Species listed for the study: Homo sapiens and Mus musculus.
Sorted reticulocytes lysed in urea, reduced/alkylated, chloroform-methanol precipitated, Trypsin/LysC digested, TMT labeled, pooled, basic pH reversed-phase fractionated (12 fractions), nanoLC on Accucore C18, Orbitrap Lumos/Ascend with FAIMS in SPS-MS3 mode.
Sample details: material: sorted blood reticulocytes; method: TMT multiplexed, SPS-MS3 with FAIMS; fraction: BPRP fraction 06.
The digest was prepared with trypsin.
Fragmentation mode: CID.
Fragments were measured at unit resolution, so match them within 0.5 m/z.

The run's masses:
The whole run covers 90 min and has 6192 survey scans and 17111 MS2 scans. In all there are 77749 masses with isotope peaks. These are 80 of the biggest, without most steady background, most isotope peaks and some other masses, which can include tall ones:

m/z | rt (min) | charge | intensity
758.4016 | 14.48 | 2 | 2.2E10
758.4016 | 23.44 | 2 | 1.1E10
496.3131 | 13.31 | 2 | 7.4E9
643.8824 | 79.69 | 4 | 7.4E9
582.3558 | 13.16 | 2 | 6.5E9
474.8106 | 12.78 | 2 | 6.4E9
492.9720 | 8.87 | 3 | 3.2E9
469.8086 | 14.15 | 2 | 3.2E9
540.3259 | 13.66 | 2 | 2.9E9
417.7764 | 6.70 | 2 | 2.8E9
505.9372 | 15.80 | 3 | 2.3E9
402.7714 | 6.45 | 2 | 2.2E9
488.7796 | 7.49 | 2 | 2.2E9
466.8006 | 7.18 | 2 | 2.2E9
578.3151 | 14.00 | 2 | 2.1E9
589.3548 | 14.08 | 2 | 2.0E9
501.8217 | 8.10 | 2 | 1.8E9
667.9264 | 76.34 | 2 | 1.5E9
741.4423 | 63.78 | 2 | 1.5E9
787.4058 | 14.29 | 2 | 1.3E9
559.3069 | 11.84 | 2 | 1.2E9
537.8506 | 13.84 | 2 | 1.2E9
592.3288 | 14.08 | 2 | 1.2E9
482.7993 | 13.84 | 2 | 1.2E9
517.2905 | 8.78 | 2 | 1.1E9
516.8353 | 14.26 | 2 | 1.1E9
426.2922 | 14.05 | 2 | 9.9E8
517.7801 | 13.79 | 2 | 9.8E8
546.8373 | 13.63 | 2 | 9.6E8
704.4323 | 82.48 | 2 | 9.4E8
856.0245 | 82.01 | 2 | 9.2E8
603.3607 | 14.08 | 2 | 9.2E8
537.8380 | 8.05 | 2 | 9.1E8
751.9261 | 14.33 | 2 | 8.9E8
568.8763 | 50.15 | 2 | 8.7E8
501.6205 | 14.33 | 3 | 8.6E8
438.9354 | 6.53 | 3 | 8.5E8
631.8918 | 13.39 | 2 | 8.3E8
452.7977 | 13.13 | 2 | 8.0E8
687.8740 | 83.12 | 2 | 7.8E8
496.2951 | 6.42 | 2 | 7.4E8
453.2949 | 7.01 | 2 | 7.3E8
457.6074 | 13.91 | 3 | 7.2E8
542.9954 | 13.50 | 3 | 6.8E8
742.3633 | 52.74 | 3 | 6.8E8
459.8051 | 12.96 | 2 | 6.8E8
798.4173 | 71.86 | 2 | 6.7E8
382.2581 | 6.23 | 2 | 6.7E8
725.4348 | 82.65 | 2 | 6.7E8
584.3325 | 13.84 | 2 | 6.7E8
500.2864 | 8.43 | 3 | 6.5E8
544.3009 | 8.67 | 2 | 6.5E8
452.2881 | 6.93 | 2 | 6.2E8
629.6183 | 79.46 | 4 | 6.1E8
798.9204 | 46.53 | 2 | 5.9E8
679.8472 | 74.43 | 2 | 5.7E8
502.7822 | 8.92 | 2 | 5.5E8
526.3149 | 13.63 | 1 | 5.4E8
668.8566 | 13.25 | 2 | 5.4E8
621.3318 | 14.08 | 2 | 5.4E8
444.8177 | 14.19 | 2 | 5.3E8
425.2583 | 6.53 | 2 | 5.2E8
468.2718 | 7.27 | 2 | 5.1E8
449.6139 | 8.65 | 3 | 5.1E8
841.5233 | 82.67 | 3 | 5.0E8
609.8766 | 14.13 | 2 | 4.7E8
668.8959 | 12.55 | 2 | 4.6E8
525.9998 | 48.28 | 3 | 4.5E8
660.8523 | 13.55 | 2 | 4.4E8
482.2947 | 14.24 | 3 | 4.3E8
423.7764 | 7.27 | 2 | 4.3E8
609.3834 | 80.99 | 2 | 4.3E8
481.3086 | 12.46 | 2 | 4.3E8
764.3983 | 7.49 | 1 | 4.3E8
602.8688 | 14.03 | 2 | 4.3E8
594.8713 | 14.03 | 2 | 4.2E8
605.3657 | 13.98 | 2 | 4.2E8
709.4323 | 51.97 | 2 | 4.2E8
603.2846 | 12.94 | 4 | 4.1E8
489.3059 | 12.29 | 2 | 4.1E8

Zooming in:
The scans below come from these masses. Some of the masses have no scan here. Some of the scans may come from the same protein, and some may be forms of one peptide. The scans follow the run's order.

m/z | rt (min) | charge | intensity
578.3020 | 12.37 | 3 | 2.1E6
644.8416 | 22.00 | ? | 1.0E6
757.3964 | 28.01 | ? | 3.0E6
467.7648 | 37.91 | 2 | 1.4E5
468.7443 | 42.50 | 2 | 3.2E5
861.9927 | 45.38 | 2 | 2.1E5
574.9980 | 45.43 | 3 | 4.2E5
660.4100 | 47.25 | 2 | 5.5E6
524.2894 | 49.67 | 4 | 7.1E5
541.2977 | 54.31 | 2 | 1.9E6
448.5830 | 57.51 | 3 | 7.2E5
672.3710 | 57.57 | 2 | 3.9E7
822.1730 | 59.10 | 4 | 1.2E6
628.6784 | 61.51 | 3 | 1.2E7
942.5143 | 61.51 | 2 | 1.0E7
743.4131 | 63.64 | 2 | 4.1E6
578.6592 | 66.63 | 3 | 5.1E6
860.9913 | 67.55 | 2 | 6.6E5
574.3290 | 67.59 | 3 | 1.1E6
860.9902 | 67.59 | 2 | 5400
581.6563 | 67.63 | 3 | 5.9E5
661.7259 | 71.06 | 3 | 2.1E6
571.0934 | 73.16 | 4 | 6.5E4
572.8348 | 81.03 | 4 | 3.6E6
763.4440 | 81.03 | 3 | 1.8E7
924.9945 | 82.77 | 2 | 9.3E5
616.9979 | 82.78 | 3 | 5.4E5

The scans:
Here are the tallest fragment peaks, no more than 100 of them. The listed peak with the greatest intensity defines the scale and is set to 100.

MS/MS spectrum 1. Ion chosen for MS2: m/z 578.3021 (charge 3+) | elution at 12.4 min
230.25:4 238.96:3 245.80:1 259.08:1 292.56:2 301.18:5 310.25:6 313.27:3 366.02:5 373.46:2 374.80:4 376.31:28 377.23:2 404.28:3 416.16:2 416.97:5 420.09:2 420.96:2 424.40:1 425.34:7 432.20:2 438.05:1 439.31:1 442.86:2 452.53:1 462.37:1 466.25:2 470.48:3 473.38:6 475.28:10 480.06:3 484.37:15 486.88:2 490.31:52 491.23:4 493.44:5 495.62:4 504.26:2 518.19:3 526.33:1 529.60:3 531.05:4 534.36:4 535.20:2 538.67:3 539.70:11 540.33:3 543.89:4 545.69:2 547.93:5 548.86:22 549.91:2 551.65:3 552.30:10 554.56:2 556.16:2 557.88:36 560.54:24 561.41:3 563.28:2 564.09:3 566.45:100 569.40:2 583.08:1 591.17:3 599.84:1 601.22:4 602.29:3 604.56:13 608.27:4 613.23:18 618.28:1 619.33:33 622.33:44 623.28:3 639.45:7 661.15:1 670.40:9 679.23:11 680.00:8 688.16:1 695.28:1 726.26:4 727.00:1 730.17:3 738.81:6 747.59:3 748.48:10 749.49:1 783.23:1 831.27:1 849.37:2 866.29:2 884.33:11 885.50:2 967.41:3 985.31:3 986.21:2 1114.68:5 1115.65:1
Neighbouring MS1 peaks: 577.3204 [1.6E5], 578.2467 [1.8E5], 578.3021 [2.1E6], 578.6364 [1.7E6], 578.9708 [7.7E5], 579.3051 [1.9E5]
Rank 1: not identified

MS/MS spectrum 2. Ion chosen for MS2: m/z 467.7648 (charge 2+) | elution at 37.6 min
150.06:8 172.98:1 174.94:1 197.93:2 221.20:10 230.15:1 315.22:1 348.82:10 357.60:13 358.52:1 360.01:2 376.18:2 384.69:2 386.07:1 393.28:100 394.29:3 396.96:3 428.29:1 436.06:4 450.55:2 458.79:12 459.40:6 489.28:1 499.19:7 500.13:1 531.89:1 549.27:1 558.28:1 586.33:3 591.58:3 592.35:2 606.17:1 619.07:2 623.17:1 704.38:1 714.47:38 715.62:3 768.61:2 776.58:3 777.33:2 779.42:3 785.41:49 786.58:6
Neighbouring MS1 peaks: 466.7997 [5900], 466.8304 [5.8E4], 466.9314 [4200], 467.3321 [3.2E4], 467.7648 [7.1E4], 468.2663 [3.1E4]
Rank 1: [TMT6plex]-GVLSQAM - 98%
Source protein: Aminoacyl tRNA synthase complex-interacting multifunctional protein 1 (Aimp1, P31230)
Identified fragments: 150.06 y1+, 221.20 y2+, 348.82 y3+, 436.06 y4+, 499.19 b3+, 586.33 b4+, 714.47 b5+, 785.41 b6+, 458.79 p-H2O++, 500.13 b3+ M+1, 715.62 b5+ M+1, 786.58 b6+ M+1

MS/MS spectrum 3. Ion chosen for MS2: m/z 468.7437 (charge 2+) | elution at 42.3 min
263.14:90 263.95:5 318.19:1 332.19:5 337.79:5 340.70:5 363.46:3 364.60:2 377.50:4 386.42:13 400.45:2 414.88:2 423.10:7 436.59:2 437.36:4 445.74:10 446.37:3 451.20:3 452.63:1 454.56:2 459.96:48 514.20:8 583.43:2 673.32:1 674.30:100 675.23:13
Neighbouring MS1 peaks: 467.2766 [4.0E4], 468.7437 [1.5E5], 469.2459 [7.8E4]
Rank 1: unidentified

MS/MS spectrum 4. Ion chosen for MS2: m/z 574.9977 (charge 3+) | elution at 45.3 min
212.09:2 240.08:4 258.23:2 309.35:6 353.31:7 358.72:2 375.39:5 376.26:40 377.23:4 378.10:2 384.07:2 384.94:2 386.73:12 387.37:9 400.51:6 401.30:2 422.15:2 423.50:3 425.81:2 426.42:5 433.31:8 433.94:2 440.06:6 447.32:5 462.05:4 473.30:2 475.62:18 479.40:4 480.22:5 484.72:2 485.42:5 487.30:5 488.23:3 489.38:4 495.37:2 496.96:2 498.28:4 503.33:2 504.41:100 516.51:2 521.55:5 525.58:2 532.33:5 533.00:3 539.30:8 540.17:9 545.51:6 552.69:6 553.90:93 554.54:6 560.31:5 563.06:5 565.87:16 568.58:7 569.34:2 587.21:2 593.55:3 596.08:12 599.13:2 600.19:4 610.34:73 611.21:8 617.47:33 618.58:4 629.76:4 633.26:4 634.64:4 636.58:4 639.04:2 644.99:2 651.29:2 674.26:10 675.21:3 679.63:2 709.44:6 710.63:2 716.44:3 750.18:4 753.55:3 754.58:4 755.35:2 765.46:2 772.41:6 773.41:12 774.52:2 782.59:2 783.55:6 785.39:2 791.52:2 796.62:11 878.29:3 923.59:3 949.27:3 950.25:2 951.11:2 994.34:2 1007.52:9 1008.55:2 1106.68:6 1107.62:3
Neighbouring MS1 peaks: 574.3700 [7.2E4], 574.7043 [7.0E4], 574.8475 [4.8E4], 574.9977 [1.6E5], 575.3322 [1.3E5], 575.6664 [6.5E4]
Rank 1: [TMT6plex]-AQSYAQEVLQK[TMT6plex] - 99%
Source protein: Lactosylceramide alpha-2,3-sialyltransferase (St3gal5, O88829)
Identified fragments: 376.26 y1+, 504.41 y2+, 617.47 y3+, 716.44 y4+, 1007.52 b7+, 1106.68 b8+, 553.90 b8++, 610.34 b9++, 674.26 b10++, 377.23 y1+ M+1, 618.58 y3+ M+1, 1008.55 b7+ M+1, 1107.62 b8+ M+1

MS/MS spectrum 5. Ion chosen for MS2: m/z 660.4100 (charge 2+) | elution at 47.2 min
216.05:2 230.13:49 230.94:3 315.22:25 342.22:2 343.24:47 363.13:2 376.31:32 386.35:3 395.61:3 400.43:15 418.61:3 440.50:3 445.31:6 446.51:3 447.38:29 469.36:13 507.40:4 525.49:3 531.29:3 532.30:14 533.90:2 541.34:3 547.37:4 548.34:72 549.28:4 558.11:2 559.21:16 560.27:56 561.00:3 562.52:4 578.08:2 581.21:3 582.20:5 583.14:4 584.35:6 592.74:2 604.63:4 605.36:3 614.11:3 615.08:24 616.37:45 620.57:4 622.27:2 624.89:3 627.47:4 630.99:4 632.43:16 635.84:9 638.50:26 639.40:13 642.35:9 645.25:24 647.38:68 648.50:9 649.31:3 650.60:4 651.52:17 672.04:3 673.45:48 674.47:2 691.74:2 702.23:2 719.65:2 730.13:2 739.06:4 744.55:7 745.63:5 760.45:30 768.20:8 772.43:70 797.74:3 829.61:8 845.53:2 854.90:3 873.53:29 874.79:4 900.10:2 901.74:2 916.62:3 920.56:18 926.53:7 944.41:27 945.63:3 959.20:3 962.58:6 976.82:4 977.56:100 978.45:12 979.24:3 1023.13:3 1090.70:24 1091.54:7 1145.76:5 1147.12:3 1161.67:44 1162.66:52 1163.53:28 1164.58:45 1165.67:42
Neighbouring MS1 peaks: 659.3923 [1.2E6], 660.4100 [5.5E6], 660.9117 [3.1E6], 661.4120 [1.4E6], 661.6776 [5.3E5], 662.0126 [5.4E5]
Rank 1: [TMT6plex]-IGC[Carbamidomethyl]IVTAK[TMT6plex] - 99%
Source protein: Aminoacyl tRNA synthase complex-interacting multifunctional protein 1 (Aimp1, P31230)
Identified fragments: 376.31 y1+, 447.38 y2+, 548.34 y3+, 647.38 y4+, 760.45 y5+, 920.56 y6+, 977.56 y7+, 343.24 b1+, 400.43 b2+, 560.27 b3+, 673.45 b4+, 772.43 b5+, 873.53 b6+, 944.41 b7+, 531.29 y3-NH3+, 926.53 b7-H2O+, 315.22 a1+, 532.30 a3+, 845.53 a6+, 651.52 p-H2O++, 549.28 y3+ M+1, 648.50 y4+ M+1, 674.47 b4+ M+1, 978.45 y7+ M+1

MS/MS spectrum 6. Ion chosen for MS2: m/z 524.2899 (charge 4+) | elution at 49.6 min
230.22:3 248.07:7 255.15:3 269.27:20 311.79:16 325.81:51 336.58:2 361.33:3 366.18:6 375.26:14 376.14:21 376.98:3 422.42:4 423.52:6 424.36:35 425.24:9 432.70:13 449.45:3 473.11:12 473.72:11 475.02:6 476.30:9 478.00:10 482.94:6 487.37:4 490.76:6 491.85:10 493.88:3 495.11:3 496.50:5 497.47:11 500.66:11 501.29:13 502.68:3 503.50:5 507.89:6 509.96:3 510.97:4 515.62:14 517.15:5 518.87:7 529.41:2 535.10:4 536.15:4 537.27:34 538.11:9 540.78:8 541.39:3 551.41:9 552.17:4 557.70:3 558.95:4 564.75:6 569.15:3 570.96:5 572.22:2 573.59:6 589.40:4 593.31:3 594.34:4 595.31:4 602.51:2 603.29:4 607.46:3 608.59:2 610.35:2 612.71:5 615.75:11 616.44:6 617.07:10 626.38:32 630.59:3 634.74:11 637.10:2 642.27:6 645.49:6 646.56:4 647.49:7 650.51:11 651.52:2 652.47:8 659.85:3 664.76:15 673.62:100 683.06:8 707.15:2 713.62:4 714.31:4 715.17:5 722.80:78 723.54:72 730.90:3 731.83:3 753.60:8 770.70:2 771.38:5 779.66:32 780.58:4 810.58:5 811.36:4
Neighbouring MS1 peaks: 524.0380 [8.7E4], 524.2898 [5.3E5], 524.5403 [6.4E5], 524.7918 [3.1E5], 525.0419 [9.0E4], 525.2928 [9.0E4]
Rank 1: unknown

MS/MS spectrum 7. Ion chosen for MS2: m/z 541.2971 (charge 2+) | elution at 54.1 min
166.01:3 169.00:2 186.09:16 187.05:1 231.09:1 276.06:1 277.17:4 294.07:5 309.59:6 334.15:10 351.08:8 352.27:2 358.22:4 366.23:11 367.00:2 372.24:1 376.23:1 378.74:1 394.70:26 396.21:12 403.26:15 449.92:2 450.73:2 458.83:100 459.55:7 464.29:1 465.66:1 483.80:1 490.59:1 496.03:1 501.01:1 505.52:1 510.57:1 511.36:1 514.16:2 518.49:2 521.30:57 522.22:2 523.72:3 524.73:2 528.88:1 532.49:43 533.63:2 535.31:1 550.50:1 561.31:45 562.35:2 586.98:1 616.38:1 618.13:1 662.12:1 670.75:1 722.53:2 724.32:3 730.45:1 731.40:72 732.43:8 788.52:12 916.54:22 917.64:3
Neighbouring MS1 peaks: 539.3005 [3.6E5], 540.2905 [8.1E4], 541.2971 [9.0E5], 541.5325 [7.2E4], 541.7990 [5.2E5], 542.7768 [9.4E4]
Rank 1: [TMT6plex]-QYPLGQF - 99%
Source protein: Protein 4.2 (Epb42, P49222)
Identified fragments: 166.01 y1+, 294.07 y2+, 351.08 y3+, 561.31 y5+, 724.32 y6+, 358.22 b1+, 521.30 b2+, 731.40 b4+, 788.52 b5+, 916.54 b6+, 277.17 y2-NH3+, 334.15 y3-NH3+, 532.49 p-H2O++, 352.27 y3+ M+1, 522.22 b2+ M+1, 562.35 y5+ M+1, 732.43 b4+ M+1, 917.64 b6+ M+1

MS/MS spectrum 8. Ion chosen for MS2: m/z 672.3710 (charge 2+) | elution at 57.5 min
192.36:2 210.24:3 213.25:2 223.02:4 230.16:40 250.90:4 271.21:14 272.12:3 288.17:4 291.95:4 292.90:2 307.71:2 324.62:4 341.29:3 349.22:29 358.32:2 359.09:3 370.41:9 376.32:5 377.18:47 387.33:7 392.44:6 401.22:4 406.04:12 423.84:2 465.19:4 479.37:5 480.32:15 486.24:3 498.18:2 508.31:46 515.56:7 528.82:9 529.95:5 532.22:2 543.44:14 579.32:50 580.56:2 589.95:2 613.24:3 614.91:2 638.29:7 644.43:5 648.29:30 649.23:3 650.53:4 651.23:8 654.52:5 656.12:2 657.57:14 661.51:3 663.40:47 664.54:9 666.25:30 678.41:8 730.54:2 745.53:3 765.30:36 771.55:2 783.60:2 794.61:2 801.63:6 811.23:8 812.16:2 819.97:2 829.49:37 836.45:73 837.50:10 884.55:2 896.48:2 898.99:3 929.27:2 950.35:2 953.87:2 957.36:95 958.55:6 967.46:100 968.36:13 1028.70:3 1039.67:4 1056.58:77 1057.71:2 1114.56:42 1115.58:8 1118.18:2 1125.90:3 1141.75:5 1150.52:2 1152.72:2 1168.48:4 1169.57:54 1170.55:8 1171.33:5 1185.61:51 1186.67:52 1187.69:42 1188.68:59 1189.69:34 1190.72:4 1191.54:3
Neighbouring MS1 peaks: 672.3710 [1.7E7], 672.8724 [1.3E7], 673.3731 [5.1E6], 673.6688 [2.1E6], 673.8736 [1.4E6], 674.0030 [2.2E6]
Rank 1: [TMT6plex]-FMASYQVLR - 99%
Source protein: Blood group Rh(D) polypeptide (Rhd, Q8CF94)
Identified fragments: 288.17 y2+, 387.33 y3+, 678.41 y5+, 765.30 y6+, 836.45 y7+, 967.46 y8+, 377.18 b1+, 508.31 b2+, 579.32 b3+, 666.25 b4+, 829.49 b5+, 957.36 b6+, 1056.58 b7+, 1169.57 b8+, 271.21 y2-NH3+, 498.18 y4-NH3+, 950.35 y8-NH3+, 648.29 b4-H2O+, 811.23 b5-H2O+, 349.22 a1+, 480.32 a2+, 663.40 p-H2O++, 649.23 b4-H2O+ M+1, 812.16 b5-H2O+ M+1, 837.50 y7+ M+1, 958.55 b6+ M+1, 968.36 y8+ M+1, 1057.71 b7+ M+1, 1170.55 b8+ M+1

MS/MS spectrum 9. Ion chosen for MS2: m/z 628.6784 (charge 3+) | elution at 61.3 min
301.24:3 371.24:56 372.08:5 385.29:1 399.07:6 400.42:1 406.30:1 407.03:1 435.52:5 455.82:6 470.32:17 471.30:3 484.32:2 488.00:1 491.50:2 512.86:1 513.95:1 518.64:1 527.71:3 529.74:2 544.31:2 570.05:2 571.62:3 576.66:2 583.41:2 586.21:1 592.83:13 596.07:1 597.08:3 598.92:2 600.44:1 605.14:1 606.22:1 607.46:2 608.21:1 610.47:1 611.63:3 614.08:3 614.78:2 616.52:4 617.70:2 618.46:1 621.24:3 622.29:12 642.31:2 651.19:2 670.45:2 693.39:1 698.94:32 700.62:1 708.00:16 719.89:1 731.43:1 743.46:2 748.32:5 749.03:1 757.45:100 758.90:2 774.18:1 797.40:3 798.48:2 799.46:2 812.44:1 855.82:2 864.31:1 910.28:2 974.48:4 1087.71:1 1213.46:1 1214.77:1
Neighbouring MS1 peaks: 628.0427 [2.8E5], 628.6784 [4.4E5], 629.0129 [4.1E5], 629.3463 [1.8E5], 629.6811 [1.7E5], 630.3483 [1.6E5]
Rank 1: [TMT6plex]-APN[Deamidated]GAGVLGSC[Carbamidomethyl]SLVPVR - 95%
Source protein: Protein 4.2 (Epb42, P49222)
Identified fragments: 371.24 y3+, 470.32 y4+, 974.48 y9+, 622.29 y12++, 301.24 b1+, 797.40 b7+, 455.82 b8++, 484.32 b9++, 527.71 b10++, 708.00 b13++, 757.45 b14++, 642.31 b12-H2O++, 698.94 b13-H2O++, 748.32 b14-H2O++, 372.08 y3+ M+1, 471.30 y4+ M+1, 798.48 b7+ M+1

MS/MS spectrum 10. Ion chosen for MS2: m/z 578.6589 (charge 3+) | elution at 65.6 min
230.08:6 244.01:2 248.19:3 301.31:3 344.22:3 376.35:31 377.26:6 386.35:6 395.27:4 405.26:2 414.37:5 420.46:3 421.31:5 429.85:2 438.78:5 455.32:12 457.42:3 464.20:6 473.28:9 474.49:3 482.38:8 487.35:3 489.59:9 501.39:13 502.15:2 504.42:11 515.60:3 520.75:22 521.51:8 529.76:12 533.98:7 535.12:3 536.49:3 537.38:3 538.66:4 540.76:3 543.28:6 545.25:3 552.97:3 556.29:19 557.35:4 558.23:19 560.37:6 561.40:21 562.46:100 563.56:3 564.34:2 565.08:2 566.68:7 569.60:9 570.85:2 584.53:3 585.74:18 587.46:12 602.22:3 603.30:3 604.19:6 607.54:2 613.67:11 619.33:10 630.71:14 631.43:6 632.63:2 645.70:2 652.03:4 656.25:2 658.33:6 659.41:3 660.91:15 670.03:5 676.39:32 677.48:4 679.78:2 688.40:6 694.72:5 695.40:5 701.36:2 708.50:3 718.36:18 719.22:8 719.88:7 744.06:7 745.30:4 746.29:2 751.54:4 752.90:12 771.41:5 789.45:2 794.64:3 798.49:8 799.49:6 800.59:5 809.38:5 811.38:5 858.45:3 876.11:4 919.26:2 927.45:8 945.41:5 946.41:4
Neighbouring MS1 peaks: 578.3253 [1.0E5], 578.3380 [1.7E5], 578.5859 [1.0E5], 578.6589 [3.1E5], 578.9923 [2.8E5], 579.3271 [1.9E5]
Rank 1: TQAIFPISSLGDQK[TMT6plex] - 99%
Source protein: Protein 4.2 (Epb42, P49222)
Identified fragments: 376.35 y1+, 504.42 y2+, 619.33 y3+, 676.39 y4+, 789.45 y5+, 482.38 y7++, 587.46 y9++, 660.91 y10++, 752.90 y12++, 230.08 b2+, 301.31 b3+, 414.37 b4+, 561.40 b5+, 558.23 b11++, 473.28 b9++ or y7-H2O++, 677.48 y4+ M+1

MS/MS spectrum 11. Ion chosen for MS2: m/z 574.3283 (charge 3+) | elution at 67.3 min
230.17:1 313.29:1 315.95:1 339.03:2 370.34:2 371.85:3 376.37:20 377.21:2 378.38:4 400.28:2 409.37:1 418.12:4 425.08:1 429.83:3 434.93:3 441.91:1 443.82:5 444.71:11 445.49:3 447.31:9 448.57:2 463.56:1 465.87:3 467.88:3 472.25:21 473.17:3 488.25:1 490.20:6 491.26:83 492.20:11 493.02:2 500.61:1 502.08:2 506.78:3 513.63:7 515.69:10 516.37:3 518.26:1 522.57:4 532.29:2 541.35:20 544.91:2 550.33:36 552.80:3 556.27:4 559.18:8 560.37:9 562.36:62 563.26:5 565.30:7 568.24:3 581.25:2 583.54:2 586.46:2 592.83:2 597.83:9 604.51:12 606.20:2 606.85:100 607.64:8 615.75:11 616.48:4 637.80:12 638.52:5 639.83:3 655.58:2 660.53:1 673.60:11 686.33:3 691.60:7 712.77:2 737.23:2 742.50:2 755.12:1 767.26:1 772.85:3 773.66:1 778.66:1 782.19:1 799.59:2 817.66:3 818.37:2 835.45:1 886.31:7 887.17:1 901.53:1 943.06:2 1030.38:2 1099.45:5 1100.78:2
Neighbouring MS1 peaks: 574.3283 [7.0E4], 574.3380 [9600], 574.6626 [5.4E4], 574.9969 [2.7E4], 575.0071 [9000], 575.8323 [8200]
Rank 1: [TMT6plex]-EVLDSLGSSLDK[TMT6plex] - 99%
Source protein: Nuclear receptor coactivator 7 (Ncoa7, Q6DFV7)
Identified fragments: 376.37 y1+, 491.26 y2+, 604.51 y3+, 691.60 y4+, 686.33 b4+, 443.82 b6++, 472.25 b7++, 515.69 b8++, 615.75 b10++, 586.46 y3-H2O+, 550.33 b9-H2O++, 606.85 b10-H2O++, 377.21 y1+ M+1, 492.20 y2+ M+1

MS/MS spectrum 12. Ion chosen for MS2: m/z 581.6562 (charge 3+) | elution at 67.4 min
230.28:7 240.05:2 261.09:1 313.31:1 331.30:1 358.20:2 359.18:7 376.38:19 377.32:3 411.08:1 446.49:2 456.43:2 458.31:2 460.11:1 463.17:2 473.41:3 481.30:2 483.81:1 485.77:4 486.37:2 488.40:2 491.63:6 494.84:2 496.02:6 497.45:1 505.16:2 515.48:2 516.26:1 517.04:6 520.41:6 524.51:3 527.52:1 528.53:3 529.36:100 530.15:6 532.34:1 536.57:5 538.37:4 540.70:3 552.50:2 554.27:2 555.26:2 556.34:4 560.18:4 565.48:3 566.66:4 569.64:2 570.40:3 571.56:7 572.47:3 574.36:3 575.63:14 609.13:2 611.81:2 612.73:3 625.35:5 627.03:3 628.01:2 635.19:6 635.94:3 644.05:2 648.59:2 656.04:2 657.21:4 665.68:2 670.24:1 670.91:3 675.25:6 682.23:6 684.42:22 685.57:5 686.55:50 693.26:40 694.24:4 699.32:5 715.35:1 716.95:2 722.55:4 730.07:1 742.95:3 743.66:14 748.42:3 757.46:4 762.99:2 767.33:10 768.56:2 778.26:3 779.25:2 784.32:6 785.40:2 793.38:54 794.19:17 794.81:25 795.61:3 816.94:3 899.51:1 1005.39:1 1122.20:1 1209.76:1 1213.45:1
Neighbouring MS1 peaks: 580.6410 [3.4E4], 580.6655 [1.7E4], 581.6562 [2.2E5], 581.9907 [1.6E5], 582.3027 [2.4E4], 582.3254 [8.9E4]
Rank 1: [TMT6plex]-EVLDSLGSSLDK[TMT6plex] with a sodium ion in place of a proton (+21.982 Da) (unlocalised) - 80% or something unlisted - 20%
Source protein: Nuclear receptor coactivator 7 (Ncoa7, Q6DFV7), if the peptide is right
Identified fragments: 376.38 y1+, 529.36 y8++, 693.26 y11++, 571.56 b3+, 686.55 b4+, 684.42 b11++, 575.63 p-H2O+++, 377.32 y1+ M+1, 572.47 b3+ M+1

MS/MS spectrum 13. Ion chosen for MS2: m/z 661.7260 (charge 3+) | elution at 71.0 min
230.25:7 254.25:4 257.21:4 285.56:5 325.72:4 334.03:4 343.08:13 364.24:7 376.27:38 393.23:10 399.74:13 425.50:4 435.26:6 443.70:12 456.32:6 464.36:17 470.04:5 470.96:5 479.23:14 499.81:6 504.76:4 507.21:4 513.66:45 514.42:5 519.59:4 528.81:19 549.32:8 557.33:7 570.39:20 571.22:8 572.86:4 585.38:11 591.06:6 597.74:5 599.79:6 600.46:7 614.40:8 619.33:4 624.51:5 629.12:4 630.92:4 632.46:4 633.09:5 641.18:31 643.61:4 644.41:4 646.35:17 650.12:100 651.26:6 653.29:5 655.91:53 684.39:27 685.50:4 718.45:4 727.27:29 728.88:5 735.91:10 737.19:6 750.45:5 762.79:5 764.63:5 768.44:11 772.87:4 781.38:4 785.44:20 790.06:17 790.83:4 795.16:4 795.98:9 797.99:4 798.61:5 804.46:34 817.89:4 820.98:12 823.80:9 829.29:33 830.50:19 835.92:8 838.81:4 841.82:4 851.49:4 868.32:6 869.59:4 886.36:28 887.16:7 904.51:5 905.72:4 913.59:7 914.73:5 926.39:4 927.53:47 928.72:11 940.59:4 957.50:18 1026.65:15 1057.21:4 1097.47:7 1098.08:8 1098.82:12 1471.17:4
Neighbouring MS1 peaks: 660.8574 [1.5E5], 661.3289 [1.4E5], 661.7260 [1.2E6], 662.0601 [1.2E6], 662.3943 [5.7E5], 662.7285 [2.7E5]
Rank 1: [TMT6plex]-ILTGLAEVATTNGHK[TMT6plex] - 99%
Source protein: E3 ubiquitin-protein ligase HACE1 (Hace1, Q3U0D9)
Identified fragments: 376.27 y1+, 257.21 y2++, 570.39 y3+, 684.39 y4+, 785.44 y5+, 393.23 y5++, 886.36 y6+, 443.70 y6++, 957.50 y7+, 479.23 y7++, 528.81 y8++, 764.63 y13++, 820.98 y14++, 456.32 b2+, 557.33 b3+, 614.40 b4+, 798.61 b6+, 399.74 b6++, 927.53 b7+, 464.36 b7++, 1026.65 b8+, 513.66 b8++, 549.32 b9++, 650.12 b11++, 735.91 b13++, 804.46 b14++, 768.44 y5-NH3+, 641.18 b11-H2O++, 655.91 p-H2O+++, 571.22 y3+ M+1, 928.72 b7+ M+1

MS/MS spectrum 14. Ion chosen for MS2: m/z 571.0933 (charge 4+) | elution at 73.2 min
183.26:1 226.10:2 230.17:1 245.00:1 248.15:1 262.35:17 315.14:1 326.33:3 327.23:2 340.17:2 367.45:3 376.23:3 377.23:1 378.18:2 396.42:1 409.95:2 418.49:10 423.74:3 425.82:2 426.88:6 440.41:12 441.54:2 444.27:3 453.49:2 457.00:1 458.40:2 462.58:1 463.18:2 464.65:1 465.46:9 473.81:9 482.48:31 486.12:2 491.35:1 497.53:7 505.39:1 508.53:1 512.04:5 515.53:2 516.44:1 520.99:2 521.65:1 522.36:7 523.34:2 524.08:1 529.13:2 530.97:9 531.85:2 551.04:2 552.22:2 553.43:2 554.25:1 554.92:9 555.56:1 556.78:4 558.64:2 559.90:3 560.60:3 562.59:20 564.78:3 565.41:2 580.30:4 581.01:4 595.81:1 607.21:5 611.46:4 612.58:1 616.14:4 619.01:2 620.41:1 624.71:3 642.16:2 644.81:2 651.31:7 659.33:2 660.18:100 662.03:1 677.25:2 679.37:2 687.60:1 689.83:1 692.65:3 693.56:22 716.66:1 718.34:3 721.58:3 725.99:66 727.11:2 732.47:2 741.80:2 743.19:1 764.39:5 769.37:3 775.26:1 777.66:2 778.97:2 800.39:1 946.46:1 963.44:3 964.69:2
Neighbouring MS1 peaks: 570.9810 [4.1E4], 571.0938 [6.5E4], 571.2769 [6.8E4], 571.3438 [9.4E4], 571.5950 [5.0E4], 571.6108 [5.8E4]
Rank 1: [TMT6plex]-TLYNNQPIDFLK[TMT6plex]K[TMT6plex] - 99%
Source protein: Bleomycin hydrolase (Blmh, Q8R016)
Identified fragments: 376.23 y1+, 554.92 y5++, 611.46 y6++, 660.18 y7++, 440.41 y7+++, 444.27 b2+, 721.58 b4+, 418.49 b5++, 963.44 b6+, 482.48 b6++, 530.97 b7++, 693.56 a4+

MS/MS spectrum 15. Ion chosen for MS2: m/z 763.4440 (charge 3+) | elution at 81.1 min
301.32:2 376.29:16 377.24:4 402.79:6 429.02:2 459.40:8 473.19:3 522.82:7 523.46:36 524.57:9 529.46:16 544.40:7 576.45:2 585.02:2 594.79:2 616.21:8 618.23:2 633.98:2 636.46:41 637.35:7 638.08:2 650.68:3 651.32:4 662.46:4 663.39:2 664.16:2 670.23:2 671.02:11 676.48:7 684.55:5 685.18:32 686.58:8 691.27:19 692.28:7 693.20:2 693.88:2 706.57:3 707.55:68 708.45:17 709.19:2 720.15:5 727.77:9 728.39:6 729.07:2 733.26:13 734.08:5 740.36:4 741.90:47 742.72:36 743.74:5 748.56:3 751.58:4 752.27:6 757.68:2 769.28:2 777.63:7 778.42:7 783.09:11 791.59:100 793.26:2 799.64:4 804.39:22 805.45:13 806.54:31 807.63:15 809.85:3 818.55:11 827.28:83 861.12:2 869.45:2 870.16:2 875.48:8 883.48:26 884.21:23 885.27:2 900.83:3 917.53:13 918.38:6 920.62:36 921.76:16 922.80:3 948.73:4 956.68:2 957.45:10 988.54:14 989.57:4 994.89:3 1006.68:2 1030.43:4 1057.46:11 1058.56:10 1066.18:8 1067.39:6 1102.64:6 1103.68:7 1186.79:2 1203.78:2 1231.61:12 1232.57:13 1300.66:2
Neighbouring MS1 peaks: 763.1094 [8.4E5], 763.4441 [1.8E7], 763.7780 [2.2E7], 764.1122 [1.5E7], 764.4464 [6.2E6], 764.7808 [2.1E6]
Rank 1: [TMT6plex]-ATAAFILANEHNVALFK[TMT6plex] - 99%
Source protein: Importin-5 (Ipo5, Q8BKC5)
Identified fragments: 376.29 y1+, 523.46 y2+, 636.46 y3+, 707.55 y4+, 806.54 y5+, 920.62 y6+, 1057.46 y7+, 529.46 y7++, 1186.79 y8+, 1300.66 y9+, 686.58 y10++, 799.64 y12++, 301.32 b1+, 473.19 b3+, 544.40 b4+, 691.27 b5+, 804.39 b6+, 917.53 b7+, 459.40 b7++, 988.54 b8+, 1102.64 b9+, 1231.61 b10+, 685.18 b11++, 741.90 b12++, 791.59 b13++, 827.28 b14++, 883.48 b15++, 957.45 b16++, 377.24 y1+ M+1, 524.57 y2+ M+1, 637.35 y3+ M+1, 692.28 b5+ M+1, 708.45 y4+ M+1, 805.45 b6+ M+1, 807.63 y5+ M+1, 918.38 b7+ M+1, 921.76 y6+ M+1, 989.57 b8+ M+1

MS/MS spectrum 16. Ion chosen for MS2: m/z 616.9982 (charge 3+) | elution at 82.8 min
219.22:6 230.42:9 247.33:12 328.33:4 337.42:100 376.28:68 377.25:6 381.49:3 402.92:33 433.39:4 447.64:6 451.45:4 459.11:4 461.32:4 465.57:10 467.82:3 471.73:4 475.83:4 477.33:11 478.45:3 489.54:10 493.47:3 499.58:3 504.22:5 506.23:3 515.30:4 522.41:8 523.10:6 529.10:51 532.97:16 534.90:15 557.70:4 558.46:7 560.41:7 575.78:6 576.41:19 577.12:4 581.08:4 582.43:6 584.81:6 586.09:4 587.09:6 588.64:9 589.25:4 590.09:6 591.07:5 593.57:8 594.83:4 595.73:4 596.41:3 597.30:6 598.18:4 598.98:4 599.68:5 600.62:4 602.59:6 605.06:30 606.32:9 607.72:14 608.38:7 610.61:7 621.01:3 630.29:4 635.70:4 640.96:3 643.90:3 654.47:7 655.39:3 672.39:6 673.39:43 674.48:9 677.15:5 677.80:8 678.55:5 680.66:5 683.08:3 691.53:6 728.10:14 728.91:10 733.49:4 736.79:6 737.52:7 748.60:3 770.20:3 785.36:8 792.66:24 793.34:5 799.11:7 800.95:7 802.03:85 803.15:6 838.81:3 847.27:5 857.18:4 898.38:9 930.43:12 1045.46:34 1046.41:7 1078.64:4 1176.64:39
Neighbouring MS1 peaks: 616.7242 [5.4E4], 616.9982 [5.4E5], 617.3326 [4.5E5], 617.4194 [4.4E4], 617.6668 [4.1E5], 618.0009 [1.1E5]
Rank 1: FVPYYDLFMPSLK[TMT6plex] - 90% or FVPYYDIFMPSLK[TMT6plex] - 10%
Source protein: Importin-5 (Ipo5, Q8BKC5) (or a close relative)
Identified fragments (first sequence): 376.28 y1+, 489.54 y2+, 576.41 y3+, 673.39 y4+, 337.42 y4++, 402.92 y5++, 532.97 y7++, 802.03 y11++, 247.33 b2+, 785.36 b6+, 898.38 b7+, 1045.46 b8+, 1176.64 b9+, 588.64 b9++, 377.25 y1+ M+1, 674.48 y4+ M+1, 1046.41 b8+ M+1

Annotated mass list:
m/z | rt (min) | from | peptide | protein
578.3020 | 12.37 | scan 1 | not assigned | -
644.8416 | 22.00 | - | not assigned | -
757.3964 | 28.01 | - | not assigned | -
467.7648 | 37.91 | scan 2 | [TMT6plex]-GVLSQAM | Aimp1
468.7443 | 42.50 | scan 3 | not assigned | -
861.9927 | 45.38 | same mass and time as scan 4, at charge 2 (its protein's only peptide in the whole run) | [TMT6plex]-AQSYAQEVLQK[TMT6plex] | St3gal5 (rests on one peptide)
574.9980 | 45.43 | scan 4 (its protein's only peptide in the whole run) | [TMT6plex]-AQSYAQEVLQK[TMT6plex] | St3gal5 (rests on one peptide)
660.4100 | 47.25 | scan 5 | [TMT6plex]-IGC[Carbamidomethyl]IVTAK[TMT6plex] | Aimp1
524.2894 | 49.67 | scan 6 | not assigned | -
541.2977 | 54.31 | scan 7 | [TMT6plex]-QYPLGQF | Epb42
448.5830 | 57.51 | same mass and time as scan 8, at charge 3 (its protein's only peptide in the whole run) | [TMT6plex]-FMASYQVLR | Rhd (rests on one peptide)
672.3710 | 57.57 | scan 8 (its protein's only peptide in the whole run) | [TMT6plex]-FMASYQVLR | Rhd (rests on one peptide)
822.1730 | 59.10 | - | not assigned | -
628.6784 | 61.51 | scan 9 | [TMT6plex]-APN[Deamidated]GAGVLGSC[Carbamidomethyl]SLVPVR | Epb42
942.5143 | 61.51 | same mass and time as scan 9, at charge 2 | [TMT6plex]-APN[Deamidated]GAGVLGSC[Carbamidomethyl]SLVPVR | Epb42
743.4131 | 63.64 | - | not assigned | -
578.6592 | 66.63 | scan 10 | TQAIFPISSLGDQK[TMT6plex] | Epb42
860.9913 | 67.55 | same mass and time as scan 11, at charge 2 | [TMT6plex]-EVLDSLGSSLDK[TMT6plex] | Ncoa7
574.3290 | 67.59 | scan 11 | [TMT6plex]-EVLDSLGSSLDK[TMT6plex] | Ncoa7
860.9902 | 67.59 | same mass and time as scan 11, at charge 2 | [TMT6plex]-EVLDSLGSSLDK[TMT6plex] | Ncoa7
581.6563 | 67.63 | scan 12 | [TMT6plex]-EVLDSLGSSLDK[TMT6plex], carrying a sodium ion in place of a proton (+21.982 Da) at an undetermined site (uncertain) | Ncoa7, if the peptide is right
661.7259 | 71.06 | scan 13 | [TMT6plex]-ILTGLAEVATTNGHK[TMT6plex] | Hace1
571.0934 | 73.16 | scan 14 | [TMT6plex]-TLYNNQPIDFLK[TMT6plex]K[TMT6plex] | Blmh
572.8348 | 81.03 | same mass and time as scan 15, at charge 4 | [TMT6plex]-ATAAFILANEHNVALFK[TMT6plex] | Ipo5
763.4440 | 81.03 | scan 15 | [TMT6plex]-ATAAFILANEHNVALFK[TMT6plex] | Ipo5
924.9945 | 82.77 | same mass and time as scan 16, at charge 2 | FVPYYDLFMPSLK[TMT6plex] | Ipo5 (or a close relative)
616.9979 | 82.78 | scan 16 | FVPYYDLFMPSLK[TMT6plex] | Ipo5 (or a close relative)

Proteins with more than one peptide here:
- Scans 2 and 5: 2 peptides of Aminoacyl tRNA synthase complex-interacting multifunctional protein 1 (Aimp1, P31230). These scans cover residues 157-164 and 218-224 of its 310 residues.
- Scans 7, 9 and 10: 3 peptides of Protein 4.2 (Epb42, P49222). These scans cover residues 75-88, 128-134 and 353-369 of its 691 residues.
- Scans 15 and 16: 2 peptides of Importin-5 (Ipo5, Q8BKC5). These scans cover residues 196-212 and 527-539 of its 1097 residues. 1 of the peptides could also come from a close relative.